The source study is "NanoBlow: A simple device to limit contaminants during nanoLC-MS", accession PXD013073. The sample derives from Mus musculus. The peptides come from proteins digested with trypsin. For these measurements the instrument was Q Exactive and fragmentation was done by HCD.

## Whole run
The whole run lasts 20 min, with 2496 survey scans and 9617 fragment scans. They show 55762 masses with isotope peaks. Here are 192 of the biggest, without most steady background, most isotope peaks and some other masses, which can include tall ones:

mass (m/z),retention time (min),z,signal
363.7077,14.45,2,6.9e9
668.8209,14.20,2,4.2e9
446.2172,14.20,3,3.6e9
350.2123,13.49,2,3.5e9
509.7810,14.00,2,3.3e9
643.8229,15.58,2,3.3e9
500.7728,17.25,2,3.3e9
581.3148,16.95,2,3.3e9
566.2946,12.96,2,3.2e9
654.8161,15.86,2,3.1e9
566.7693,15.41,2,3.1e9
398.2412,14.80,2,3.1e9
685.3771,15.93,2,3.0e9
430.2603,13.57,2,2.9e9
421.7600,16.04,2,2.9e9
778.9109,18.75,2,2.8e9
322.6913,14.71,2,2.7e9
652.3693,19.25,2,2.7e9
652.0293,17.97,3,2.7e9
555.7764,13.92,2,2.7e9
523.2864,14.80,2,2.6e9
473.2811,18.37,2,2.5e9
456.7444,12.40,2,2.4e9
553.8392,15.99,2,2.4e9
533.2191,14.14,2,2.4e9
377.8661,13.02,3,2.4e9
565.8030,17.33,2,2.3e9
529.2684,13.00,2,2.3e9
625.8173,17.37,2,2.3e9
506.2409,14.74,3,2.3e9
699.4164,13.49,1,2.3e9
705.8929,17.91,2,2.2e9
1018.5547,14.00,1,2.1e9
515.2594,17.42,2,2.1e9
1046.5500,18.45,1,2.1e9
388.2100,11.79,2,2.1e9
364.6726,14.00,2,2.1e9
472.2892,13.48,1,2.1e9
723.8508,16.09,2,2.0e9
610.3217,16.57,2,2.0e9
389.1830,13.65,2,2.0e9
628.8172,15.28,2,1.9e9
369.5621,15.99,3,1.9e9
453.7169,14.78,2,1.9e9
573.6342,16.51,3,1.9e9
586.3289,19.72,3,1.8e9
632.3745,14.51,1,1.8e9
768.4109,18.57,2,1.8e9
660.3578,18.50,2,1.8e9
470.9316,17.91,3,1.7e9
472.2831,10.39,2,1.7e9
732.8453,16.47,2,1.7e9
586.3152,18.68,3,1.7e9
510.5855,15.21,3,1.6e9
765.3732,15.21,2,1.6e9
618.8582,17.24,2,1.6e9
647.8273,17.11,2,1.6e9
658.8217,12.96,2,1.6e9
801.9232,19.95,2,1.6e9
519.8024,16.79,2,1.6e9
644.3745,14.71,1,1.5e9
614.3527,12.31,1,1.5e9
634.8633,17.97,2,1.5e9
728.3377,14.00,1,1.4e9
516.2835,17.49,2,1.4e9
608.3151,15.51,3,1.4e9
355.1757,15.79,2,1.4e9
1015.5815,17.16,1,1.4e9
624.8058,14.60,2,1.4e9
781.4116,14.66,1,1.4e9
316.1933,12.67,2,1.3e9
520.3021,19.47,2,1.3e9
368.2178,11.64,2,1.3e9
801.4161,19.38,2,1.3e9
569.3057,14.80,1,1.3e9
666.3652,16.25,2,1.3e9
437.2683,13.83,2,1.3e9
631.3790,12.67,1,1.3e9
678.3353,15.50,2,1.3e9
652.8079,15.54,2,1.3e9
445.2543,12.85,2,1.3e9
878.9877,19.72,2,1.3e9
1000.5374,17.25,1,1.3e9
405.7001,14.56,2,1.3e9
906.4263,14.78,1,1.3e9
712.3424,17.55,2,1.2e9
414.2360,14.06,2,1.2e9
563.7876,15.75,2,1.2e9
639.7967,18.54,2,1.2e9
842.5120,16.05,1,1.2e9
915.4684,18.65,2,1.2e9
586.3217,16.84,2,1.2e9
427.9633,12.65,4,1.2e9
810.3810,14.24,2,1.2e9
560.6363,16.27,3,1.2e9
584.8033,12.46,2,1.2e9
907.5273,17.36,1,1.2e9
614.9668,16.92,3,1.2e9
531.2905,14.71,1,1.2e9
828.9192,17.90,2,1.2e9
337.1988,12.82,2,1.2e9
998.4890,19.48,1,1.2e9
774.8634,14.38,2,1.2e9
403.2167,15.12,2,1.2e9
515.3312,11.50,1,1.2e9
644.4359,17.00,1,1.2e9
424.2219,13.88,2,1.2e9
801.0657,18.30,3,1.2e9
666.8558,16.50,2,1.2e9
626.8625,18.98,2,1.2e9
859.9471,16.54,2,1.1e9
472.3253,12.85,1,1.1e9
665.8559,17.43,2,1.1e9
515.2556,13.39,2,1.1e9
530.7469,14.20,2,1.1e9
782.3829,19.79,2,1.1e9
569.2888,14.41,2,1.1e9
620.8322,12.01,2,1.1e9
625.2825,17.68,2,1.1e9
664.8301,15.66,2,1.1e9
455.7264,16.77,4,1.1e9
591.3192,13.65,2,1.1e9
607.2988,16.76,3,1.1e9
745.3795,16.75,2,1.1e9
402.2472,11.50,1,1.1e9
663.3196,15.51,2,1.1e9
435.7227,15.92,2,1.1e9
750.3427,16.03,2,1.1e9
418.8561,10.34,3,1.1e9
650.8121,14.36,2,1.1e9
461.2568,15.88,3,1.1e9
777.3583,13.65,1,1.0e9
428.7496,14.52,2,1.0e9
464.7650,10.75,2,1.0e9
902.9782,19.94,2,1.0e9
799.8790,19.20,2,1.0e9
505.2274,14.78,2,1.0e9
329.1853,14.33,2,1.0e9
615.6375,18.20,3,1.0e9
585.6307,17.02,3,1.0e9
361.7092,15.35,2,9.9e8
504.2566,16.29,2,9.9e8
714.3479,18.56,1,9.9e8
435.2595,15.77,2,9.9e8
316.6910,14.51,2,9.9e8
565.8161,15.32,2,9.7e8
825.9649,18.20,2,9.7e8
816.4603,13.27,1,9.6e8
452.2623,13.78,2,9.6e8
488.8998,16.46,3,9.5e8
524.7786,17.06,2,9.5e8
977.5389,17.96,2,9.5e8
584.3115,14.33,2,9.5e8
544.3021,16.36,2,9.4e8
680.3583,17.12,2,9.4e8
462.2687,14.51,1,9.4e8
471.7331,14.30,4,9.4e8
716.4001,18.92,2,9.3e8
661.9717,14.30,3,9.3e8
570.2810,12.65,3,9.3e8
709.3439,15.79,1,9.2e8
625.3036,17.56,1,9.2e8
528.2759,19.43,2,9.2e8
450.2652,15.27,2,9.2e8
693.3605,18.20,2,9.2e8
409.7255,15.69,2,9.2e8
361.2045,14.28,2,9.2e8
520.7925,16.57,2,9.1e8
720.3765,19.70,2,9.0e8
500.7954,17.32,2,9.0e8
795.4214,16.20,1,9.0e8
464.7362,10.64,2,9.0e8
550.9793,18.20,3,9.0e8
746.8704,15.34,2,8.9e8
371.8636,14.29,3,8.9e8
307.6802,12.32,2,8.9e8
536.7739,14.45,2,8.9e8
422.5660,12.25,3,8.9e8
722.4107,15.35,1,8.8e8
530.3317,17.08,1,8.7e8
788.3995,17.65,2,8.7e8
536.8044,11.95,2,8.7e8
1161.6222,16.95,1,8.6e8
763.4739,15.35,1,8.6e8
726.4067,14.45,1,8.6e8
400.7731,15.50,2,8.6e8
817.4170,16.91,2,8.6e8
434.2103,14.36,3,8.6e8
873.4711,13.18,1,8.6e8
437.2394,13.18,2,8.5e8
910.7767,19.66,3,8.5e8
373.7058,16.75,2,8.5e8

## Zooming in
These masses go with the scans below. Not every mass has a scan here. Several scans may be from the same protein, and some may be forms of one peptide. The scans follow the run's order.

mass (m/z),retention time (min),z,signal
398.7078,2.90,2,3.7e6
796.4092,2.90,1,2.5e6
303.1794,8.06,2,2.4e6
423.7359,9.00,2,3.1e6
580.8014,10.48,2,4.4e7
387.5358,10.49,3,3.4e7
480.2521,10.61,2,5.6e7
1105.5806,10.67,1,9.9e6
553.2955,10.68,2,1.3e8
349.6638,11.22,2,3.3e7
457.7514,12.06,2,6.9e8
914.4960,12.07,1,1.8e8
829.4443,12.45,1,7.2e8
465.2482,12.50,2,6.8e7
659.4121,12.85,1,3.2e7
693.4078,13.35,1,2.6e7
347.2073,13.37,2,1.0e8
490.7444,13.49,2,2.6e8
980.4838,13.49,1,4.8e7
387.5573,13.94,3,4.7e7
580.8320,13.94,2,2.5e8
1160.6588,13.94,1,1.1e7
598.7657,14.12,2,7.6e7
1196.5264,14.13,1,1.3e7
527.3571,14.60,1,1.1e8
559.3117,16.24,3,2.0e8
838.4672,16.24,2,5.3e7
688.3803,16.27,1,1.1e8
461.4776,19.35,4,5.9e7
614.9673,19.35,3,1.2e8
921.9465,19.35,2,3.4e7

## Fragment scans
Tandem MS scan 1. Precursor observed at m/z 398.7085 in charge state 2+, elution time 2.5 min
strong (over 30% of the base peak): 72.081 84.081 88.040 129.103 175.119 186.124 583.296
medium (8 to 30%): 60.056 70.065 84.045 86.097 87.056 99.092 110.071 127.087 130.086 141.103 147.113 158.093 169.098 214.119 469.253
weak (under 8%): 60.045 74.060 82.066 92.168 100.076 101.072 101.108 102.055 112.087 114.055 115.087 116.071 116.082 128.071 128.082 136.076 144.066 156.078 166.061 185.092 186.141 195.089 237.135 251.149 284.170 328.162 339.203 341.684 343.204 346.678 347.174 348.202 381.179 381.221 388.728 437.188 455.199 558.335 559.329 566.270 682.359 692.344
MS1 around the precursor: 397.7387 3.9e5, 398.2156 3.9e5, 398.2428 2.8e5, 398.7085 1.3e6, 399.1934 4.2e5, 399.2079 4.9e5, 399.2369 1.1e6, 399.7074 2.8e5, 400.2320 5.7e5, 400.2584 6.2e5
Peptide: NVNAGGHK (prob. 0.99)
What each peak is: 72.081 is V immonium, 84.081 is K-NH3 immonium, 87.056 is a1, 101.108 is K immonium, 110.071 is H immonium, 129.103 is y1-H2O, 130.086 is y1-NH3, 147.113 is y1, 186.124 is a2, 195.089 is int(GH), 214.119 is b2, 284.170 is y2, 328.162 is b3, 341.684 is y7(2+), 469.253 is y5, 566.270 is y6-NH3, 583.296 is y6, 682.359 is y7

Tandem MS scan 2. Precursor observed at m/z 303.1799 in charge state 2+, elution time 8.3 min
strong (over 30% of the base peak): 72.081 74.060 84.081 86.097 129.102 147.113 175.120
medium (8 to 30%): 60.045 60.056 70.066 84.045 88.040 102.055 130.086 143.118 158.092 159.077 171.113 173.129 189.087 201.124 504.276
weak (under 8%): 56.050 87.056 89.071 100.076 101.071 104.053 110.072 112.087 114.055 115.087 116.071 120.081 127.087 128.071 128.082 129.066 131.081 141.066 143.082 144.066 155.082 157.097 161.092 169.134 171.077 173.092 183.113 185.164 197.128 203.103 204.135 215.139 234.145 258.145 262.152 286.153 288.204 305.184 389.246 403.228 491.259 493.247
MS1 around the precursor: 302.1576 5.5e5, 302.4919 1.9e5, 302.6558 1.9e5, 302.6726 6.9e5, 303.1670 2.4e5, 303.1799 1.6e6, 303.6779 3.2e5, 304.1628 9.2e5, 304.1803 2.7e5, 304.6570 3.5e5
Peptide: no confident match

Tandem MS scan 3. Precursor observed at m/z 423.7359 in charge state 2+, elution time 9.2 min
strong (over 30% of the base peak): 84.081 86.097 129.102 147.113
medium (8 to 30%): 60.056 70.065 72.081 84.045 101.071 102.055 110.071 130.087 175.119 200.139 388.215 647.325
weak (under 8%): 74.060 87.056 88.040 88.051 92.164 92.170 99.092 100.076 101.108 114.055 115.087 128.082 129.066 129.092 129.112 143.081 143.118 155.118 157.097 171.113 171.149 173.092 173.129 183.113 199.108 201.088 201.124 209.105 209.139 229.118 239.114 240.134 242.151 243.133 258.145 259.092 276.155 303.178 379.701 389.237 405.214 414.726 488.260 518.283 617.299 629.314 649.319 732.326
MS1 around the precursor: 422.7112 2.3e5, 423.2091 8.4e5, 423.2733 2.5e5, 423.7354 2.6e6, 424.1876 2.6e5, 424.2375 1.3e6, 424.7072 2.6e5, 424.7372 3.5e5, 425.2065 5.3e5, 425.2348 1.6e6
Peptide: AKEELEK (prob. 0.90)
What each peak is: 84.045 is E-H2O immonium, 84.081 is K-NH3 immonium, 86.097 is L/I immonium, 101.108 is K immonium, 102.055 is E immonium, 129.102 is y1-H2O, 130.087 is y1-NH3, 147.113 is y1, 183.113 is b2-NH3, 200.139 is b2, 258.145 is y2-H2O, 276.155 is y2, 379.701 is y6-NH3(2+), 388.215 is y6(2+), 389.237 is y3, 414.726 is p-H2O(2+), 518.283 is y4, 629.314 is y5-H2O, 647.325 is y5

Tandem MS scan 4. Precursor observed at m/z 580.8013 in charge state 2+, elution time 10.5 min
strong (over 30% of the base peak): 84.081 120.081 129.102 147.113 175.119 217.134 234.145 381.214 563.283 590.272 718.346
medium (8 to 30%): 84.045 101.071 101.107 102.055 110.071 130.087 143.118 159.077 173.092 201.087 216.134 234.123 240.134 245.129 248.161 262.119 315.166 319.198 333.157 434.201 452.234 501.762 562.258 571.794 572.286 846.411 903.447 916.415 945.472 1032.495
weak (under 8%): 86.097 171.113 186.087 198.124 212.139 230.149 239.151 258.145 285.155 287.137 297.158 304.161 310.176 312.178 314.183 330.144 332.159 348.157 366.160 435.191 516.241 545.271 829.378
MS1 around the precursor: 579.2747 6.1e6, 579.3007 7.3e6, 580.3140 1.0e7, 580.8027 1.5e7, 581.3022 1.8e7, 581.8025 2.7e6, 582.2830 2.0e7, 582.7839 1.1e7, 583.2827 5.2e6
Peptide: KSVQPTSEER (prob. 0.95)
What each peak is: 84.045 is E-H2O immonium, 84.081 is K-NH3 immonium, 101.071 is Q immonium, 101.107 is a1, 102.055 is E immonium, 175.119 is y1, 198.124 is b2-H2O, 216.134 is b2, 287.137 is y2-NH3, 304.161 is y2, 312.178 is b6-H2O(2+), 571.794 is p-H2O(2+), 572.286 is p-NH3(2+), 945.472 is y8, 1032.495 is y9

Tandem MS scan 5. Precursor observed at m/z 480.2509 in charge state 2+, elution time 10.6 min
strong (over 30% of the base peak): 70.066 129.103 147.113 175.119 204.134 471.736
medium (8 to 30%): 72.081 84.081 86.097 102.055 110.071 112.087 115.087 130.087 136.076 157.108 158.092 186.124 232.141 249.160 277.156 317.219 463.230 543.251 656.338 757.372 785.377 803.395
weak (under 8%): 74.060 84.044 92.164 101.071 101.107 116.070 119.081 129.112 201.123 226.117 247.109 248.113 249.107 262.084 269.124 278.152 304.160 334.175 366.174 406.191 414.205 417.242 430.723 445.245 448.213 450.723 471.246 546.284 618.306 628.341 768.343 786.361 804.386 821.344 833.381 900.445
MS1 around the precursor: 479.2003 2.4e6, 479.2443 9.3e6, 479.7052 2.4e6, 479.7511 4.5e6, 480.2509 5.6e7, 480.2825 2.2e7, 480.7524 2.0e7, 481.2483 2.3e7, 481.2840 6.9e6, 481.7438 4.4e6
Peptide: RQEELER (prob. 0.98)
What each peak is: 84.044 is E-H2O immonium, 86.097 is L/I immonium, 101.071 is Q immonium, 102.055 is E immonium, 112.087 is R-NH3 immonium, 129.112 is a1, 157.108 is y1-H2O, 158.092 is y1-NH3, 175.119 is y1, 304.160 is y2, 414.205 is b3, 417.242 is y3, 471.246 is p-H2O(2+), 471.736 is p-NH3(2+), 543.251 is b4, 546.284 is y4, 628.341 is a5, 656.338 is b5, 768.343 is b6-NH3, 785.377 is b6, 786.361 is y6-NH3, 803.395 is y6

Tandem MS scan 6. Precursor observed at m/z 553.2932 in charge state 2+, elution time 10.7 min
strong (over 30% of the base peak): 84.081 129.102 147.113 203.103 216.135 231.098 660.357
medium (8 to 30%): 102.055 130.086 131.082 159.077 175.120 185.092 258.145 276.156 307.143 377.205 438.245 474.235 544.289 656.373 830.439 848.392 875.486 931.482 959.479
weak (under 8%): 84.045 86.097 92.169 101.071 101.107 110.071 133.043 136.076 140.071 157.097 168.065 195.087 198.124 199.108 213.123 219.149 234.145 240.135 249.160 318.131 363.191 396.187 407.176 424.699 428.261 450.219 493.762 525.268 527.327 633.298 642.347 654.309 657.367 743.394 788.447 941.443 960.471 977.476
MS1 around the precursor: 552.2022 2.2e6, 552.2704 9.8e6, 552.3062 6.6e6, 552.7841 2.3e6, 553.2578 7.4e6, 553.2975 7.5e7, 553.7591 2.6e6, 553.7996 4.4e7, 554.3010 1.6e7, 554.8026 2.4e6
Peptide: TESKPSVTEK (prob. 0.99)
What each peak is: 84.045 is E-H2O immonium, 84.081 is K-NH3 immonium, 101.107 is K immonium, 102.055 is E immonium, 129.102 is y1-H2O, 130.086 is y1-NH3, 147.113 is y1, 157.097 is int(PS-CO), 185.092 is int(PS), 198.124 is int(SK-H2O), 203.103 is a2, 216.135 is int(SK), 231.098 is b2, 258.145 is y2-H2O, 276.156 is y2, 307.143 is b6-NH3(2+), 318.131 is b3, 377.205 is y3, 438.245 is y8(2+), 493.762 is y9-H2O(2+), 525.268 is b5-H2O, 544.289 is p-H2O(2+), 642.347 is y6-H2O, 660.357 is y6, 788.447 is y7, 875.486 is y8
Probably co-isolated: RATVVESSEK/2 at m/z 553.30, with 363.191 is y3, 428.261 is b4, 450.219 is y4, 527.327 is b5, 656.373 is b6, 830.439 is b8, 959.479 is b9

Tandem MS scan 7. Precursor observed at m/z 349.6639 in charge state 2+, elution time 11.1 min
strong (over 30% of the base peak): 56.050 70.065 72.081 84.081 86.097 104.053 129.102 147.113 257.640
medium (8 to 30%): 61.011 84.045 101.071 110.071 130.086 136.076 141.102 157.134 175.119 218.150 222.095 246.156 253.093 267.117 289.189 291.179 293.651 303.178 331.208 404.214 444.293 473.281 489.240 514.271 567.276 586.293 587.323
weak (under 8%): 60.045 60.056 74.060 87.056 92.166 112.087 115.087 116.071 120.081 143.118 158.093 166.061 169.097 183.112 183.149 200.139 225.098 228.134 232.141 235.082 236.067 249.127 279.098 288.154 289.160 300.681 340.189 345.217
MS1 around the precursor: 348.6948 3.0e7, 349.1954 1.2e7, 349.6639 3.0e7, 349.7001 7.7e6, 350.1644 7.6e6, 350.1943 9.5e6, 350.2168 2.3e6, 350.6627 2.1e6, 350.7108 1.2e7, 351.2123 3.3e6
Peptide: no confident match

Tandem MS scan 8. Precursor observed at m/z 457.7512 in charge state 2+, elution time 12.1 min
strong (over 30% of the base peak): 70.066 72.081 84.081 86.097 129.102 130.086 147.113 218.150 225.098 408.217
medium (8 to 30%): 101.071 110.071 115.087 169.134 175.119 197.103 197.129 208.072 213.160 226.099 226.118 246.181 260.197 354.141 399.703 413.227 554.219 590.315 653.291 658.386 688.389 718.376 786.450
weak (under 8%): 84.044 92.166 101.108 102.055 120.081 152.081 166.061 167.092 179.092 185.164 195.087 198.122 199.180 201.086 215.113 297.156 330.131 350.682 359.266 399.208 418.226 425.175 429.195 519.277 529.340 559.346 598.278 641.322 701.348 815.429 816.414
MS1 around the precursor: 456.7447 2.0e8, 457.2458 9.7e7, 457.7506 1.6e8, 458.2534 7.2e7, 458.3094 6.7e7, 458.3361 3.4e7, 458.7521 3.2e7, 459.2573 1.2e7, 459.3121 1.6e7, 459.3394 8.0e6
Peptide: VPQATAEAK (prob. 0.99)
What each peak is: 70.066 is P immonium, 72.081 is V immonium, 84.044 is E-H2O immonium, 84.081 is K-NH3 immonium, 101.071 is Q immonium, 101.108 is K immonium, 102.055 is E immonium, 129.102 is y1-H2O, 130.086 is y1-NH3, 147.113 is y1, 169.134 is a2, 197.129 is b2, 198.122 is int(PQ-CO), 201.086 is int(AE), 218.150 is y2, 226.118 is int(PQ), 297.156 is int(PQA), 350.682 is y7-H2O(2+), 399.208 is y8-H2O(2+), 399.703 is y8-NH3(2+), 408.217 is y8(2+), 418.226 is y4, 519.277 is y5, 590.315 is y6, 701.348 is y7-NH3, 718.376 is y7, 815.429 is y8

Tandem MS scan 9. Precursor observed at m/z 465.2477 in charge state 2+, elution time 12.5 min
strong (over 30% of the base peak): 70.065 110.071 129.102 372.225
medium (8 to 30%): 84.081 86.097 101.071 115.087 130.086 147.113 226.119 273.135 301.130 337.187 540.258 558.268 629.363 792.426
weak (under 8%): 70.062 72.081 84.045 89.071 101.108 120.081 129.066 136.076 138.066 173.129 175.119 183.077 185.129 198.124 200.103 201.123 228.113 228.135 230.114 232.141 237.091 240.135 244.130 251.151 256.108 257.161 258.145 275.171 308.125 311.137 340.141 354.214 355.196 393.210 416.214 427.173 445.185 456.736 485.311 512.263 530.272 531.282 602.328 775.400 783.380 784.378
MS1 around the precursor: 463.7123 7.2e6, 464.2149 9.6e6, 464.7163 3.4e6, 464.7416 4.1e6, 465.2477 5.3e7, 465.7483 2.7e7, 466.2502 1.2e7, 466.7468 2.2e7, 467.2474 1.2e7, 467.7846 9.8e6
Peptide: HYGSLPQK (prob. 0.99)
What each peak is: 70.065 is P immonium, 84.045 is Q-NH3 immonium, 84.081 is K-NH3 immonium, 86.097 is L/I immonium, 101.071 is Q immonium, 101.108 is K immonium, 110.071 is H immonium, 129.102 is y1-H2O, 130.086 is y1-NH3, 136.076 is Y immonium, 147.113 is y1, 173.129 is int(SL-CO), 198.124 is int(PQ-CO), 201.123 is int(SL), 226.119 is int(PQ), 257.161 is y2-H2O, 258.145 is y2-NH3, 273.135 is a2, 275.171 is y2, 301.130 is b2, 308.125 is int(YGS), 340.141 is b3-H2O, 354.214 is y3-H2O, 355.196 is y3-NH3, 372.225 is y3, 427.173 is b4-H2O, 445.185 is b4, 456.736 is p-NH3(2+), 485.311 is y4, 530.272 is a5, 540.258 is b5-H2O, 558.268 is b5, 629.363 is y6, 775.400 is y7-NH3, 783.380 is b7, 792.426 is y7

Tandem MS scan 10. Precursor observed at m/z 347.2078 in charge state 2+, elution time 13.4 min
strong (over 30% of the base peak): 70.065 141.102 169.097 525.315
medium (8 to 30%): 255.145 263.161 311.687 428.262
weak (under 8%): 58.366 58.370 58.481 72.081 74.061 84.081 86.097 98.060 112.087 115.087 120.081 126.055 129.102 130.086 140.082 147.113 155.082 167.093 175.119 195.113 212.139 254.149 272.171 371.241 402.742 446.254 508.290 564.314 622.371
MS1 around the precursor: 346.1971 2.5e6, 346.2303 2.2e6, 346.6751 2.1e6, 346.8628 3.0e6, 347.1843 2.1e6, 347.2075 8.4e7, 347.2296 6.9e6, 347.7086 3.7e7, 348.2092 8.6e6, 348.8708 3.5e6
Peptide: APPGVPR (prob. 0.99)
What each peak is: 70.065 is P immonium, 72.081 is V immonium, 112.087 is R-NH3 immonium, 141.102 is a2, 155.082 is int(PG), 169.097 is b2, 175.119 is y1, 195.113 is int(PP), 254.149 is int(PGV), 255.145 is y2-NH3, 263.161 is y5(2+), 272.171 is y2, 311.687 is y6(2+), 371.241 is y3, 428.262 is y4, 508.290 is y5-NH3, 525.315 is y5, 622.371 is y6

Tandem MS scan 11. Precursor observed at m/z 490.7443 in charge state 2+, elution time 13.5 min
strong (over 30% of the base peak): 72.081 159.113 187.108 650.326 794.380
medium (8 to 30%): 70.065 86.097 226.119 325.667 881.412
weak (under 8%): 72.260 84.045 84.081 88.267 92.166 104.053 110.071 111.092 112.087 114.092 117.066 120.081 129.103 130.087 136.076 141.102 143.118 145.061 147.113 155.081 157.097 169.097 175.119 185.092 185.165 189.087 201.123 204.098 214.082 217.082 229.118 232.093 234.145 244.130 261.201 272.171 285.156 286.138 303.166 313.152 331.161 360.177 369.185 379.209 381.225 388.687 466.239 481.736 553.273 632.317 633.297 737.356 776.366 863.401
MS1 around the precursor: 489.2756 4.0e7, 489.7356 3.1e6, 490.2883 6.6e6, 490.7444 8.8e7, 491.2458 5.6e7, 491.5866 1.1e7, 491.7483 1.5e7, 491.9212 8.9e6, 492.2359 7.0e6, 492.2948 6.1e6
Peptide: VSGSPSSGFR (prob. 0.99)
What each peak is: 70.065 is P immonium, 72.081 is V immonium, 112.087 is R-NH3 immonium, 117.066 is int(SG-CO), 120.081 is F immonium, 145.061 is int(SG), 157.097 is int(SP-CO), 159.113 is a2, 169.097 is b2-H2O, 175.119 is y1, 185.092 is int(SP), 187.108 is b2, 214.082 is int(SGS-H2O), 226.119 is b3-H2O, 232.093 is int(SGS), 244.130 is b3, 303.166 is a4, 313.152 is b4-H2O, 325.667 is y6(2+), 331.161 is b4, 360.177 is y7-H2O(2+), 369.185 is y7(2+), 379.209 is y3, 388.687 is y8-H2O(2+), 466.239 is y4, 481.736 is p-H2O(2+), 553.273 is y5, 632.317 is y6-H2O, 633.297 is y6-NH3, 650.326 is y6, 737.356 is y7, 776.366 is y8-H2O, 794.380 is y8, 863.401 is y9-H2O, 881.412 is y9

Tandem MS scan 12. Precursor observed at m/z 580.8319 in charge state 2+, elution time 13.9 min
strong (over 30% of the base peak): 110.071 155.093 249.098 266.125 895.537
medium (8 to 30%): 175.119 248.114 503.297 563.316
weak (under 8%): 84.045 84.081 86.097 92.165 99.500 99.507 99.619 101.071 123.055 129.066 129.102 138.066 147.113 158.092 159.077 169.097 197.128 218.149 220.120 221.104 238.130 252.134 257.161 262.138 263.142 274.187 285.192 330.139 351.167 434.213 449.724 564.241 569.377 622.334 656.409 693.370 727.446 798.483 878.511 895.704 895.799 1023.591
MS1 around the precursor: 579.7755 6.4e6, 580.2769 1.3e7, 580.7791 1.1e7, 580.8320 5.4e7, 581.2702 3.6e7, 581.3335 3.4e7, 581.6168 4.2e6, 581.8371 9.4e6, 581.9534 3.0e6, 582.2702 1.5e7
Peptide: HQPAASPVVVR (prob. 0.99)
What each peak is: 84.045 is Q-NH3 immonium, 101.071 is Q immonium, 110.071 is H immonium, 158.092 is y1-NH3, 159.077 is int(AS), 169.097 is int(PA), 175.119 is y1, 197.128 is int(PV), 238.130 is a2, 248.114 is b2-H2O, 249.098 is b2-NH3, 257.161 is y2-NH3, 266.125 is b2, 274.187 is y2, 285.192 is y5(2+), 434.213 is b4, 503.297 is y10-H2O(2+), 569.377 is y5, 656.409 is y6, 727.446 is y7, 798.483 is y8, 878.511 is y9-NH3, 895.537 is y9, 1023.591 is y10

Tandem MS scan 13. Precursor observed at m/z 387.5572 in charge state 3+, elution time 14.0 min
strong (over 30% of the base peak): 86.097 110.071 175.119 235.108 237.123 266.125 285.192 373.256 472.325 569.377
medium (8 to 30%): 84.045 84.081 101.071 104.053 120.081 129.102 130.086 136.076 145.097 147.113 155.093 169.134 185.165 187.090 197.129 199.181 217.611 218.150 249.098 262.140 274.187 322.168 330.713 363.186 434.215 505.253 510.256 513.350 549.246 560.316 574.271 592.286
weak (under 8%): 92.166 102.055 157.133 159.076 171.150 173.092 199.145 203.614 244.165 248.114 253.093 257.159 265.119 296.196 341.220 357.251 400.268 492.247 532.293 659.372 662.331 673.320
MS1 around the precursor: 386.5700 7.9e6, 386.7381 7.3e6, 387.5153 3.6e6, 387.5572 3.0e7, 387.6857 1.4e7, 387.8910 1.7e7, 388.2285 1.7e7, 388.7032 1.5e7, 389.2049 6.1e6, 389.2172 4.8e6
The same neutral mass as scan 12, at another charge and at about the same time. Recurring here: scan 12's b2, b4, y1, y2, y5 and y5(2+).
Peptide: HQPAASPVVVR (prob. 0.99)
What each peak is: 84.045 is Q-NH3 immonium, 101.071 is Q immonium, 110.071 is H immonium, 175.119 is y1, 217.611 is b4(2+), 248.114 is b2-H2O, 249.098 is b2-NH3, 257.159 is y2-NH3, 266.125 is b2, 274.187 is y2, 285.192 is y5(2+), 296.196 is int(PVV), 373.256 is y3, 434.215 is b4, 472.325 is y4, 505.253 is b5, 569.377 is y5, 574.271 is b6-H2O, 592.286 is b6

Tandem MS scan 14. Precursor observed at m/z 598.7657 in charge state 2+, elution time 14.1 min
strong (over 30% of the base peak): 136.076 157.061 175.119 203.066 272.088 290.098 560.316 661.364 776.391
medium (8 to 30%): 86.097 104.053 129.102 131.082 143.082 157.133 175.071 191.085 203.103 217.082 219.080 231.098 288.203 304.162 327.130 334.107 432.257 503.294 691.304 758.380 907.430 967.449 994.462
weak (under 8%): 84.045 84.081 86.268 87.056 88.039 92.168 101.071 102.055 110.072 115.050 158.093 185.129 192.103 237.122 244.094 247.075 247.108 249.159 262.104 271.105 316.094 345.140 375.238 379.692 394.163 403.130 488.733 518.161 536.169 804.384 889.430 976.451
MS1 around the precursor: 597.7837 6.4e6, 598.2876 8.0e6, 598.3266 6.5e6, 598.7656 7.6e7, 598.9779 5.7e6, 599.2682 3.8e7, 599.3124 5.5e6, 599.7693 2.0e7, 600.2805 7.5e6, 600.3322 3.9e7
Peptide: SDSMDTGAGSIR (prob. 0.99)
What each peak is: 86.097 is L/I immonium, 88.039 is D immonium, 104.053 is M immonium, 158.093 is y1-NH3, 175.071 is a2, 175.119 is y1, 191.085 is int(SM-CO), 203.066 is b2, 217.082 is int(DT), 219.080 is int(SM), 247.075 is int(MD), 262.104 is a3, 272.088 is b3-H2O, 288.203 is y2, 290.098 is b3, 316.094 is int(DSM-H2O), 334.107 is int(DSM), 345.140 is int(DTGA), 375.238 is y3, 379.692 is y8-H2O(2+), 403.130 is b4-H2O, 432.257 is y4, 488.733 is y10-H2O(2+), 503.294 is y5, 536.169 is b5, 560.316 is y6, 661.364 is y7, 758.380 is y8-H2O, 776.391 is y8, 907.430 is y9, 976.451 is y10-H2O, 994.462 is y10

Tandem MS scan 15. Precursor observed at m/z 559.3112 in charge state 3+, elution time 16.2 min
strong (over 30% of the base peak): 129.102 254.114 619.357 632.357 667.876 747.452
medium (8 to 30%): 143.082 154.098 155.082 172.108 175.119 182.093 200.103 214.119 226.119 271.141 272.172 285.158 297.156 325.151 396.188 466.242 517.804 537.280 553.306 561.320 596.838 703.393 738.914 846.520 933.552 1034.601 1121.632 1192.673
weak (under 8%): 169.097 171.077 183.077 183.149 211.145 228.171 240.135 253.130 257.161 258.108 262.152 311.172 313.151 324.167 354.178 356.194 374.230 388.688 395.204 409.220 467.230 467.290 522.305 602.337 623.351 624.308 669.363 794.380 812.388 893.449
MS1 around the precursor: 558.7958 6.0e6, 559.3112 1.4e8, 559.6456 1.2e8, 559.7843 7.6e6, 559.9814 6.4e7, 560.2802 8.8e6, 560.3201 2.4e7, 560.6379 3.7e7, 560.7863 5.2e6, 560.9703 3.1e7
Peptide: QAAAAAASTSVKPIFSR (prob. 0.99)
What each peak is: 143.082 is int(AA), 172.108 is a2, 175.119 is y1, 182.093 is b2-H2O, 183.077 is b2-NH3, 183.149 is int(PI-CO), 200.103 is b2, 211.145 is int(PI), 214.119 is int(AAA), 228.171 is int(VK), 253.130 is b3-H2O, 254.114 is b3-NH3, 262.152 is y2, 271.141 is b3, 285.158 is int(AAAA), 324.167 is b4-H2O, 325.151 is b4-NH3, 374.230 is y6(2+), 395.204 is b5-H2O, 396.188 is b5-NH3, 409.220 is y3, 466.242 is b6-H2O, 467.230 is b6-NH3, 517.804 is y9(2+), 522.305 is y4, 537.280 is b7-H2O, 553.306 is p-H2O(3+), 561.320 is y10(2+), 596.838 is y11(2+), 602.337 is y5-NH3, 619.357 is y5, 623.351 is y12-H2O(2+), 624.308 is b8-H2O, 632.357 is y12(2+), 667.876 is y13(2+), 703.393 is y14(2+), 738.914 is y15(2+), 747.452 is y6, 812.388 is b10-H2O, 846.520 is y7, 933.552 is y8, 1034.601 is y9, 1121.632 is y10, 1192.673 is y11

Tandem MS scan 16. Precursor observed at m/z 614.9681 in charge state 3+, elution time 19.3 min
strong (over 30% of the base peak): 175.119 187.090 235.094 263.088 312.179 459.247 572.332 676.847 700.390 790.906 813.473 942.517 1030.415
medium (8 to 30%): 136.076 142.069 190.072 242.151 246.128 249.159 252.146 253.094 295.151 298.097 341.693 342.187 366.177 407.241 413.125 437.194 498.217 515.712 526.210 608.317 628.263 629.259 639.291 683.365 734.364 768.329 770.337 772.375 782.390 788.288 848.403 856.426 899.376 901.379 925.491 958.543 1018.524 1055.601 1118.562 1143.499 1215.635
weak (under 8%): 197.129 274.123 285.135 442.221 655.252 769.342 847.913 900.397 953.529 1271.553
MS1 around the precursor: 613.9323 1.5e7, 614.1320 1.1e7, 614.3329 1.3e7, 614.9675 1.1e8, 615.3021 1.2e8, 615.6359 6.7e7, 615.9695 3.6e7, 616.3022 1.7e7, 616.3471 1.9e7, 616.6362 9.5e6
Peptide: MMLDHC(+57.02)LELQLFHR (prob. 0.99)
What each peak is: 175.119 is y1, 235.094 is a2, 242.151 is int(LQ), 246.128 is int(C(+57.02)L-CO), 253.094 is int(DH), 263.088 is b2, 274.123 is int(C(+57.02)L), 285.135 is int(FH), 295.151 is y2-NH3, 298.097 is int(HC(+57.02)), 312.179 is y2, 342.187 is y5-NH3(2+), 366.177 is int(LDH), 407.241 is y6(2+), 413.125 is int(DHC(+57.02)), 442.221 is y3-NH3, 459.247 is y3, 515.712 is b8(2+), 526.210 is int(LDHC(+57.02)), 572.332 is y4, 608.317 is y9(2+), 628.263 is b5, 676.847 is y10(2+), 683.365 is y5-NH3, 700.390 is y5, 734.364 is y11(2+), 782.390 is y12-NH3(2+), 788.288 is b6, 790.906 is y12(2+), 813.473 is y6, 847.913 is y13-NH3(2+), 856.426 is y13(2+), 901.379 is b7, 925.491 is y7-NH3, 942.517 is y7, 1030.415 is b8, 1055.601 is y8, 1143.499 is b9, 1215.635 is y9, 1271.553 is b10

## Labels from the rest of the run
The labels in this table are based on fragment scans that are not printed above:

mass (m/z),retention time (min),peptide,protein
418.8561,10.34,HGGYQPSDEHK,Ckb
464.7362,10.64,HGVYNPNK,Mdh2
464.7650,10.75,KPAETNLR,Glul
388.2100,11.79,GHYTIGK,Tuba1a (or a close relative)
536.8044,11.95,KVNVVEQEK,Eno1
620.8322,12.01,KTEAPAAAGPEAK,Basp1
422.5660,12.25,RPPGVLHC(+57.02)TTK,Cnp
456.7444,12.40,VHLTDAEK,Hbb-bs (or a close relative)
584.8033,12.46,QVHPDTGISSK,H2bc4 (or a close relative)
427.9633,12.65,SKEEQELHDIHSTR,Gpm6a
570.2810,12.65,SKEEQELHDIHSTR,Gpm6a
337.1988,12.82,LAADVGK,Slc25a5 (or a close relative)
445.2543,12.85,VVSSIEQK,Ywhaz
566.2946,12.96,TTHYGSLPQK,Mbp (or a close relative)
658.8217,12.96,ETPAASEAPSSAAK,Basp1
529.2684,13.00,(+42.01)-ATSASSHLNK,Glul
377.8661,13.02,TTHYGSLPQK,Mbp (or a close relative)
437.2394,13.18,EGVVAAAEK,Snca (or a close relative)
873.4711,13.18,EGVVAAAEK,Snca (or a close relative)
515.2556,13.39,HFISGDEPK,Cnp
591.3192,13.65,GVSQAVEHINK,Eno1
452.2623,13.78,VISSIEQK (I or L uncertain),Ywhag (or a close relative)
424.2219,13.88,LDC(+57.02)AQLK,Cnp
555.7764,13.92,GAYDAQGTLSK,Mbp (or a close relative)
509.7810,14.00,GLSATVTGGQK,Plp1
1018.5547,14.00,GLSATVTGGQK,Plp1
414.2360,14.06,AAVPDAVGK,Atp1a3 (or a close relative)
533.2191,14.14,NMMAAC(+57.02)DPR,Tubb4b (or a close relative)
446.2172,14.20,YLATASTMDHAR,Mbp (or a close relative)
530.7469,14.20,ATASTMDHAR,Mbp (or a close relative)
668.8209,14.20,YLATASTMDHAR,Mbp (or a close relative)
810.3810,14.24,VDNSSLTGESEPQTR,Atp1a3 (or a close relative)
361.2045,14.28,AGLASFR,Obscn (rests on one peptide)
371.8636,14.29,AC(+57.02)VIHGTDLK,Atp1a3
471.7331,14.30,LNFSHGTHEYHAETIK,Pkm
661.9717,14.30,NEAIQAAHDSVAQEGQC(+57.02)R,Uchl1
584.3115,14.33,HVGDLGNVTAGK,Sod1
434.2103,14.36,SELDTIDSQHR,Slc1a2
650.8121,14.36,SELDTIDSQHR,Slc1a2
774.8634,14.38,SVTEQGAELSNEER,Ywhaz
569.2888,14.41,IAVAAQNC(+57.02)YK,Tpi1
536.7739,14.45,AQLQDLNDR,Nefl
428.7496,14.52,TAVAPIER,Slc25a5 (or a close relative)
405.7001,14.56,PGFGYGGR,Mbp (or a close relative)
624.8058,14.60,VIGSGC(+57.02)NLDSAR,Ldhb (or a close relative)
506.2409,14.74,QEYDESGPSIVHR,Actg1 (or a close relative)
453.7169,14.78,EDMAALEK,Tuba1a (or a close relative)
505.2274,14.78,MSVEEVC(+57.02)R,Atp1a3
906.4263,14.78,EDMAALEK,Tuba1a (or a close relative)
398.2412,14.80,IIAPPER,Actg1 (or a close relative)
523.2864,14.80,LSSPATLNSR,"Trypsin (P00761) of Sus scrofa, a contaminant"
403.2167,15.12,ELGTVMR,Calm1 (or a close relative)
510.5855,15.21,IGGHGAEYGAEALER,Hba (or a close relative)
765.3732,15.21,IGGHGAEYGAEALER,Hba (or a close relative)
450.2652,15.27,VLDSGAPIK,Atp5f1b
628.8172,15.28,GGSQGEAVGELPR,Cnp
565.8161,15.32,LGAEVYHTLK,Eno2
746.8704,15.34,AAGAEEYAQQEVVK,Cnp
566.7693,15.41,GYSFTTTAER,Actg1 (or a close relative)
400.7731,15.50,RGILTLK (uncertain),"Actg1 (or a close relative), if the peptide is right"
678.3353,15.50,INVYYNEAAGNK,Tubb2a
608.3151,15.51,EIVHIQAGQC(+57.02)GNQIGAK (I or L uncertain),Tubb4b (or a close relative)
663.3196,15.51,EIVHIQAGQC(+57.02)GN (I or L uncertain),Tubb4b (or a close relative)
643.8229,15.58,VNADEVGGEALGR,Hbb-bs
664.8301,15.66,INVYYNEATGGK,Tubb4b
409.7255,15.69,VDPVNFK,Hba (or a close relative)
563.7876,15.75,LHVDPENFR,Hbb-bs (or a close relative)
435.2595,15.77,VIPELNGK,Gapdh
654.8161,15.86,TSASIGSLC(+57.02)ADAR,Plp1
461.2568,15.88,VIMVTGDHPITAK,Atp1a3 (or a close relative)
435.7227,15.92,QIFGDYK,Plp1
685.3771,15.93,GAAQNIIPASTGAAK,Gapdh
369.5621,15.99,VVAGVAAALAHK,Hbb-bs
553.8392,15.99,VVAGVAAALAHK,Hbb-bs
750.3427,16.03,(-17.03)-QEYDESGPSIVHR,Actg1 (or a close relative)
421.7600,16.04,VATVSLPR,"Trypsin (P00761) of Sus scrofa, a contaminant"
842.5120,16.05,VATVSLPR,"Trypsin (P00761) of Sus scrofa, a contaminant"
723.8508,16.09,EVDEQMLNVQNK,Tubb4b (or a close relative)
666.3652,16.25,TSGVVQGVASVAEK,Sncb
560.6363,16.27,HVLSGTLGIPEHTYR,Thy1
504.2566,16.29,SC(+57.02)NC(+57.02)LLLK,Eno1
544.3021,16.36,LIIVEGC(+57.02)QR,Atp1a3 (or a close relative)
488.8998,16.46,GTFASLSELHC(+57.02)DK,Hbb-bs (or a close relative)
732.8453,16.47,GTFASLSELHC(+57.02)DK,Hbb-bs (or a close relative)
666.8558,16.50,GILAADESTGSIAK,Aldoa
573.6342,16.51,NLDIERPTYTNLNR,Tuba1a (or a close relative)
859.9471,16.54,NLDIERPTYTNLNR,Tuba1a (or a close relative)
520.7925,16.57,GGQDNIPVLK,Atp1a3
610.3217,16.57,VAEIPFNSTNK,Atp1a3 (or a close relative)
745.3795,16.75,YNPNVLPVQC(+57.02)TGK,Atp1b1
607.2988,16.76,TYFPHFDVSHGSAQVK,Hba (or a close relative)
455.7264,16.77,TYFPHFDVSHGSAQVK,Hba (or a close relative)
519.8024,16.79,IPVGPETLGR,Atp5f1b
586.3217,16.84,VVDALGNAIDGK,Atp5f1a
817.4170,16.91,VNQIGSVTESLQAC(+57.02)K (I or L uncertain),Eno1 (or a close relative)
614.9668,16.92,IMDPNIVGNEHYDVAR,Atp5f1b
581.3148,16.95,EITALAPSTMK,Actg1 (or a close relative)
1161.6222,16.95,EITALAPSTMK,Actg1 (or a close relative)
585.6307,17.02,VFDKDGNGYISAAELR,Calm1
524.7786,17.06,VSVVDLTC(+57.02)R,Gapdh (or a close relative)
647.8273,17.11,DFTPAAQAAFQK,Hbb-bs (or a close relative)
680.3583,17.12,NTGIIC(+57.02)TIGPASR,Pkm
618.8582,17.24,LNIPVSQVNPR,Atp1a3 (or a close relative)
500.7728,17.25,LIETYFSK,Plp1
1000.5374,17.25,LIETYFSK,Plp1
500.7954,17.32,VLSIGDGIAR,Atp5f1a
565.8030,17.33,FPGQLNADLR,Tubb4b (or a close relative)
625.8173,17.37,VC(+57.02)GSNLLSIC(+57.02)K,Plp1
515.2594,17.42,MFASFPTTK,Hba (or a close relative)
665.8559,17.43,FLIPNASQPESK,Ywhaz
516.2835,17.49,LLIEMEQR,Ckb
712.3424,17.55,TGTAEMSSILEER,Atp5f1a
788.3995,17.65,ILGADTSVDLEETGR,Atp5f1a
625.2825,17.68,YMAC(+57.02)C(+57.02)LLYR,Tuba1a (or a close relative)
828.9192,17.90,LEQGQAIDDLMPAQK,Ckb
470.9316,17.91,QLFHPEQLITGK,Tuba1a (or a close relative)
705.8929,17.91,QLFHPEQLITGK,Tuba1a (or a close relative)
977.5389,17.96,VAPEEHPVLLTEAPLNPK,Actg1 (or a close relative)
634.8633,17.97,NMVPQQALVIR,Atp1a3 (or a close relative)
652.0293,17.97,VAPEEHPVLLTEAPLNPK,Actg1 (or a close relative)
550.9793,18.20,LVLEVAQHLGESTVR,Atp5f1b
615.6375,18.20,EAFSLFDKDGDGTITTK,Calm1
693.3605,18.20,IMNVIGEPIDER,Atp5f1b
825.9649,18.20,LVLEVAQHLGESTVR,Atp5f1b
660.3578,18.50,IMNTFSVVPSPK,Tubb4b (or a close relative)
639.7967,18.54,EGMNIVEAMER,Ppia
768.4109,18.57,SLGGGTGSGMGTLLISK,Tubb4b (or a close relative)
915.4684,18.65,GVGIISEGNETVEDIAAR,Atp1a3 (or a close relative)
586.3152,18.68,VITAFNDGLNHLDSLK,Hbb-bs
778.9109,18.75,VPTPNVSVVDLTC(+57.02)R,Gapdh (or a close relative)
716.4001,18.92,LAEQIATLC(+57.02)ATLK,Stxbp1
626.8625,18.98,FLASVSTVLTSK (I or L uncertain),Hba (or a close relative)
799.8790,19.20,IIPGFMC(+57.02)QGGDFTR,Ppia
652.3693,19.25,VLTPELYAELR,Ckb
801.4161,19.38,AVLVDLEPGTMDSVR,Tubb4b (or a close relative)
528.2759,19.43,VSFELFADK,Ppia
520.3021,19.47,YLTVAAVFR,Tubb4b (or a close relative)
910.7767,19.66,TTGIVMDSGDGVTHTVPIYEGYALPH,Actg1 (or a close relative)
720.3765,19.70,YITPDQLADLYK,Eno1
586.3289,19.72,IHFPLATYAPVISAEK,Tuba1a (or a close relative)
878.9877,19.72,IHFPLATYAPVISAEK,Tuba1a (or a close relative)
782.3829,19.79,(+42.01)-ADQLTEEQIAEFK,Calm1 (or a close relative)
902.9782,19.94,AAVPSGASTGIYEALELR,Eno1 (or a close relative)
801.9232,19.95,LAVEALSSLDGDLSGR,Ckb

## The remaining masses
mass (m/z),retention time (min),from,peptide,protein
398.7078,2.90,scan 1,NVNAGGHK,Vdac1
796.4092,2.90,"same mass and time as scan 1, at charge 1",NVNAGGHK,Vdac1
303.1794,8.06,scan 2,unlabelled,-
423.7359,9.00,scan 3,AKEELEK,Immt
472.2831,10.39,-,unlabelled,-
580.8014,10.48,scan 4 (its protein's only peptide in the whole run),KSVQPTSEER,Septin9 (rests on one peptide)
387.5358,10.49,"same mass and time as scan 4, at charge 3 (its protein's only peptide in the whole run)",KSVQPTSEER,Septin9 (rests on one peptide)
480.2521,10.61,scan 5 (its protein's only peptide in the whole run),RQEELER,Scamp1 (rests on one peptide)
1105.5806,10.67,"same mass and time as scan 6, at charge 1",TESKPSVTEK,Map1b
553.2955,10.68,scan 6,TESKPSVTEK,Map1b
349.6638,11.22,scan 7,unlabelled,-
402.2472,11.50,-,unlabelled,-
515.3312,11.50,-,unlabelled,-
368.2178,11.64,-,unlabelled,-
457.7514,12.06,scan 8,VPQATAEAK,Cend1
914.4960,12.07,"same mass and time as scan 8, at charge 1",VPQATAEAK,Cend1
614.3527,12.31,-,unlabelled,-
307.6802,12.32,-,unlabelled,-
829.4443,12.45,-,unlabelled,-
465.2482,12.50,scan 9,HYGSLPQK,Mbp (or a close relative)
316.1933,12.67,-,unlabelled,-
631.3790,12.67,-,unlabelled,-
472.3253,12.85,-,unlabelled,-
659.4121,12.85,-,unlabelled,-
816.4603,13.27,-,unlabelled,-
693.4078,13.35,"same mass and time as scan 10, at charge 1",APPGVPR,a variant or close relative of Dnm1
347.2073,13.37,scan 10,APPGVPR,a variant or close relative of Dnm1
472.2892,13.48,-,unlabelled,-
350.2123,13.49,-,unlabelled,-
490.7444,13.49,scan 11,VSGSPSSGFR,Nefm
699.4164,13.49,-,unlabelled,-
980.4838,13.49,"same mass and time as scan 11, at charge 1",VSGSPSSGFR,Nefm
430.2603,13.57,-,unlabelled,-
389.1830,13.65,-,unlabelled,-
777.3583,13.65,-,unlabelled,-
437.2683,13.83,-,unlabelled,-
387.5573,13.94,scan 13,HQPAASPVVVR,Mobp
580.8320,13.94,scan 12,HQPAASPVVVR,Mobp
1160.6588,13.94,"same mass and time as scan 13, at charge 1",HQPAASPVVVR,Mobp
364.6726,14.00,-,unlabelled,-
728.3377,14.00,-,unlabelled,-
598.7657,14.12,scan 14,SDSMDTGAGSIR,Atp5if1
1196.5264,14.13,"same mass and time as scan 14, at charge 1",SDSMDTGAGSIR,Atp5if1
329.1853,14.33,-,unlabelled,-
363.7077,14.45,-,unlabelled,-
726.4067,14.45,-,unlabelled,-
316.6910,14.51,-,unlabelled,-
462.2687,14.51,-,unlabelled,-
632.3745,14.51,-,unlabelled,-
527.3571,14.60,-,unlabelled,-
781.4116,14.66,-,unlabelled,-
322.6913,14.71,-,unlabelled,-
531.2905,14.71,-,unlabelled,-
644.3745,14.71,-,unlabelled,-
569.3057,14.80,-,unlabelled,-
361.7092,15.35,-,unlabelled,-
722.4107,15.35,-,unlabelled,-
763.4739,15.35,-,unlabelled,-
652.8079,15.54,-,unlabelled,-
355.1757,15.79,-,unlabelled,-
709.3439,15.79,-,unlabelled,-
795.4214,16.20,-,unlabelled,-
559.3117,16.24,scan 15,QAAAAAASTSVKPIFSR,Ndufa6
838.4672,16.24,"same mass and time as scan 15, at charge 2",QAAAAAASTSVKPIFSR,Ndufa6
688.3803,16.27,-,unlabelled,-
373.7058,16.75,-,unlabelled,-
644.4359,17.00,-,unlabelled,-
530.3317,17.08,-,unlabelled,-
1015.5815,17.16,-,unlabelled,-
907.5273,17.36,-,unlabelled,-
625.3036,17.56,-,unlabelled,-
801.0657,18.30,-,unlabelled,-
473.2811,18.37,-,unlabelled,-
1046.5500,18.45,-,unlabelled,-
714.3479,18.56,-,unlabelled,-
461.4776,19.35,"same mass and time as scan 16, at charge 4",MMLDHC(+57.02)LELQLFHR,Sptan1
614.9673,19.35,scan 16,MMLDHC(+57.02)LELQLFHR,Sptan1
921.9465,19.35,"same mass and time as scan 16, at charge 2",MMLDHC(+57.02)LELQLFHR,Sptan1
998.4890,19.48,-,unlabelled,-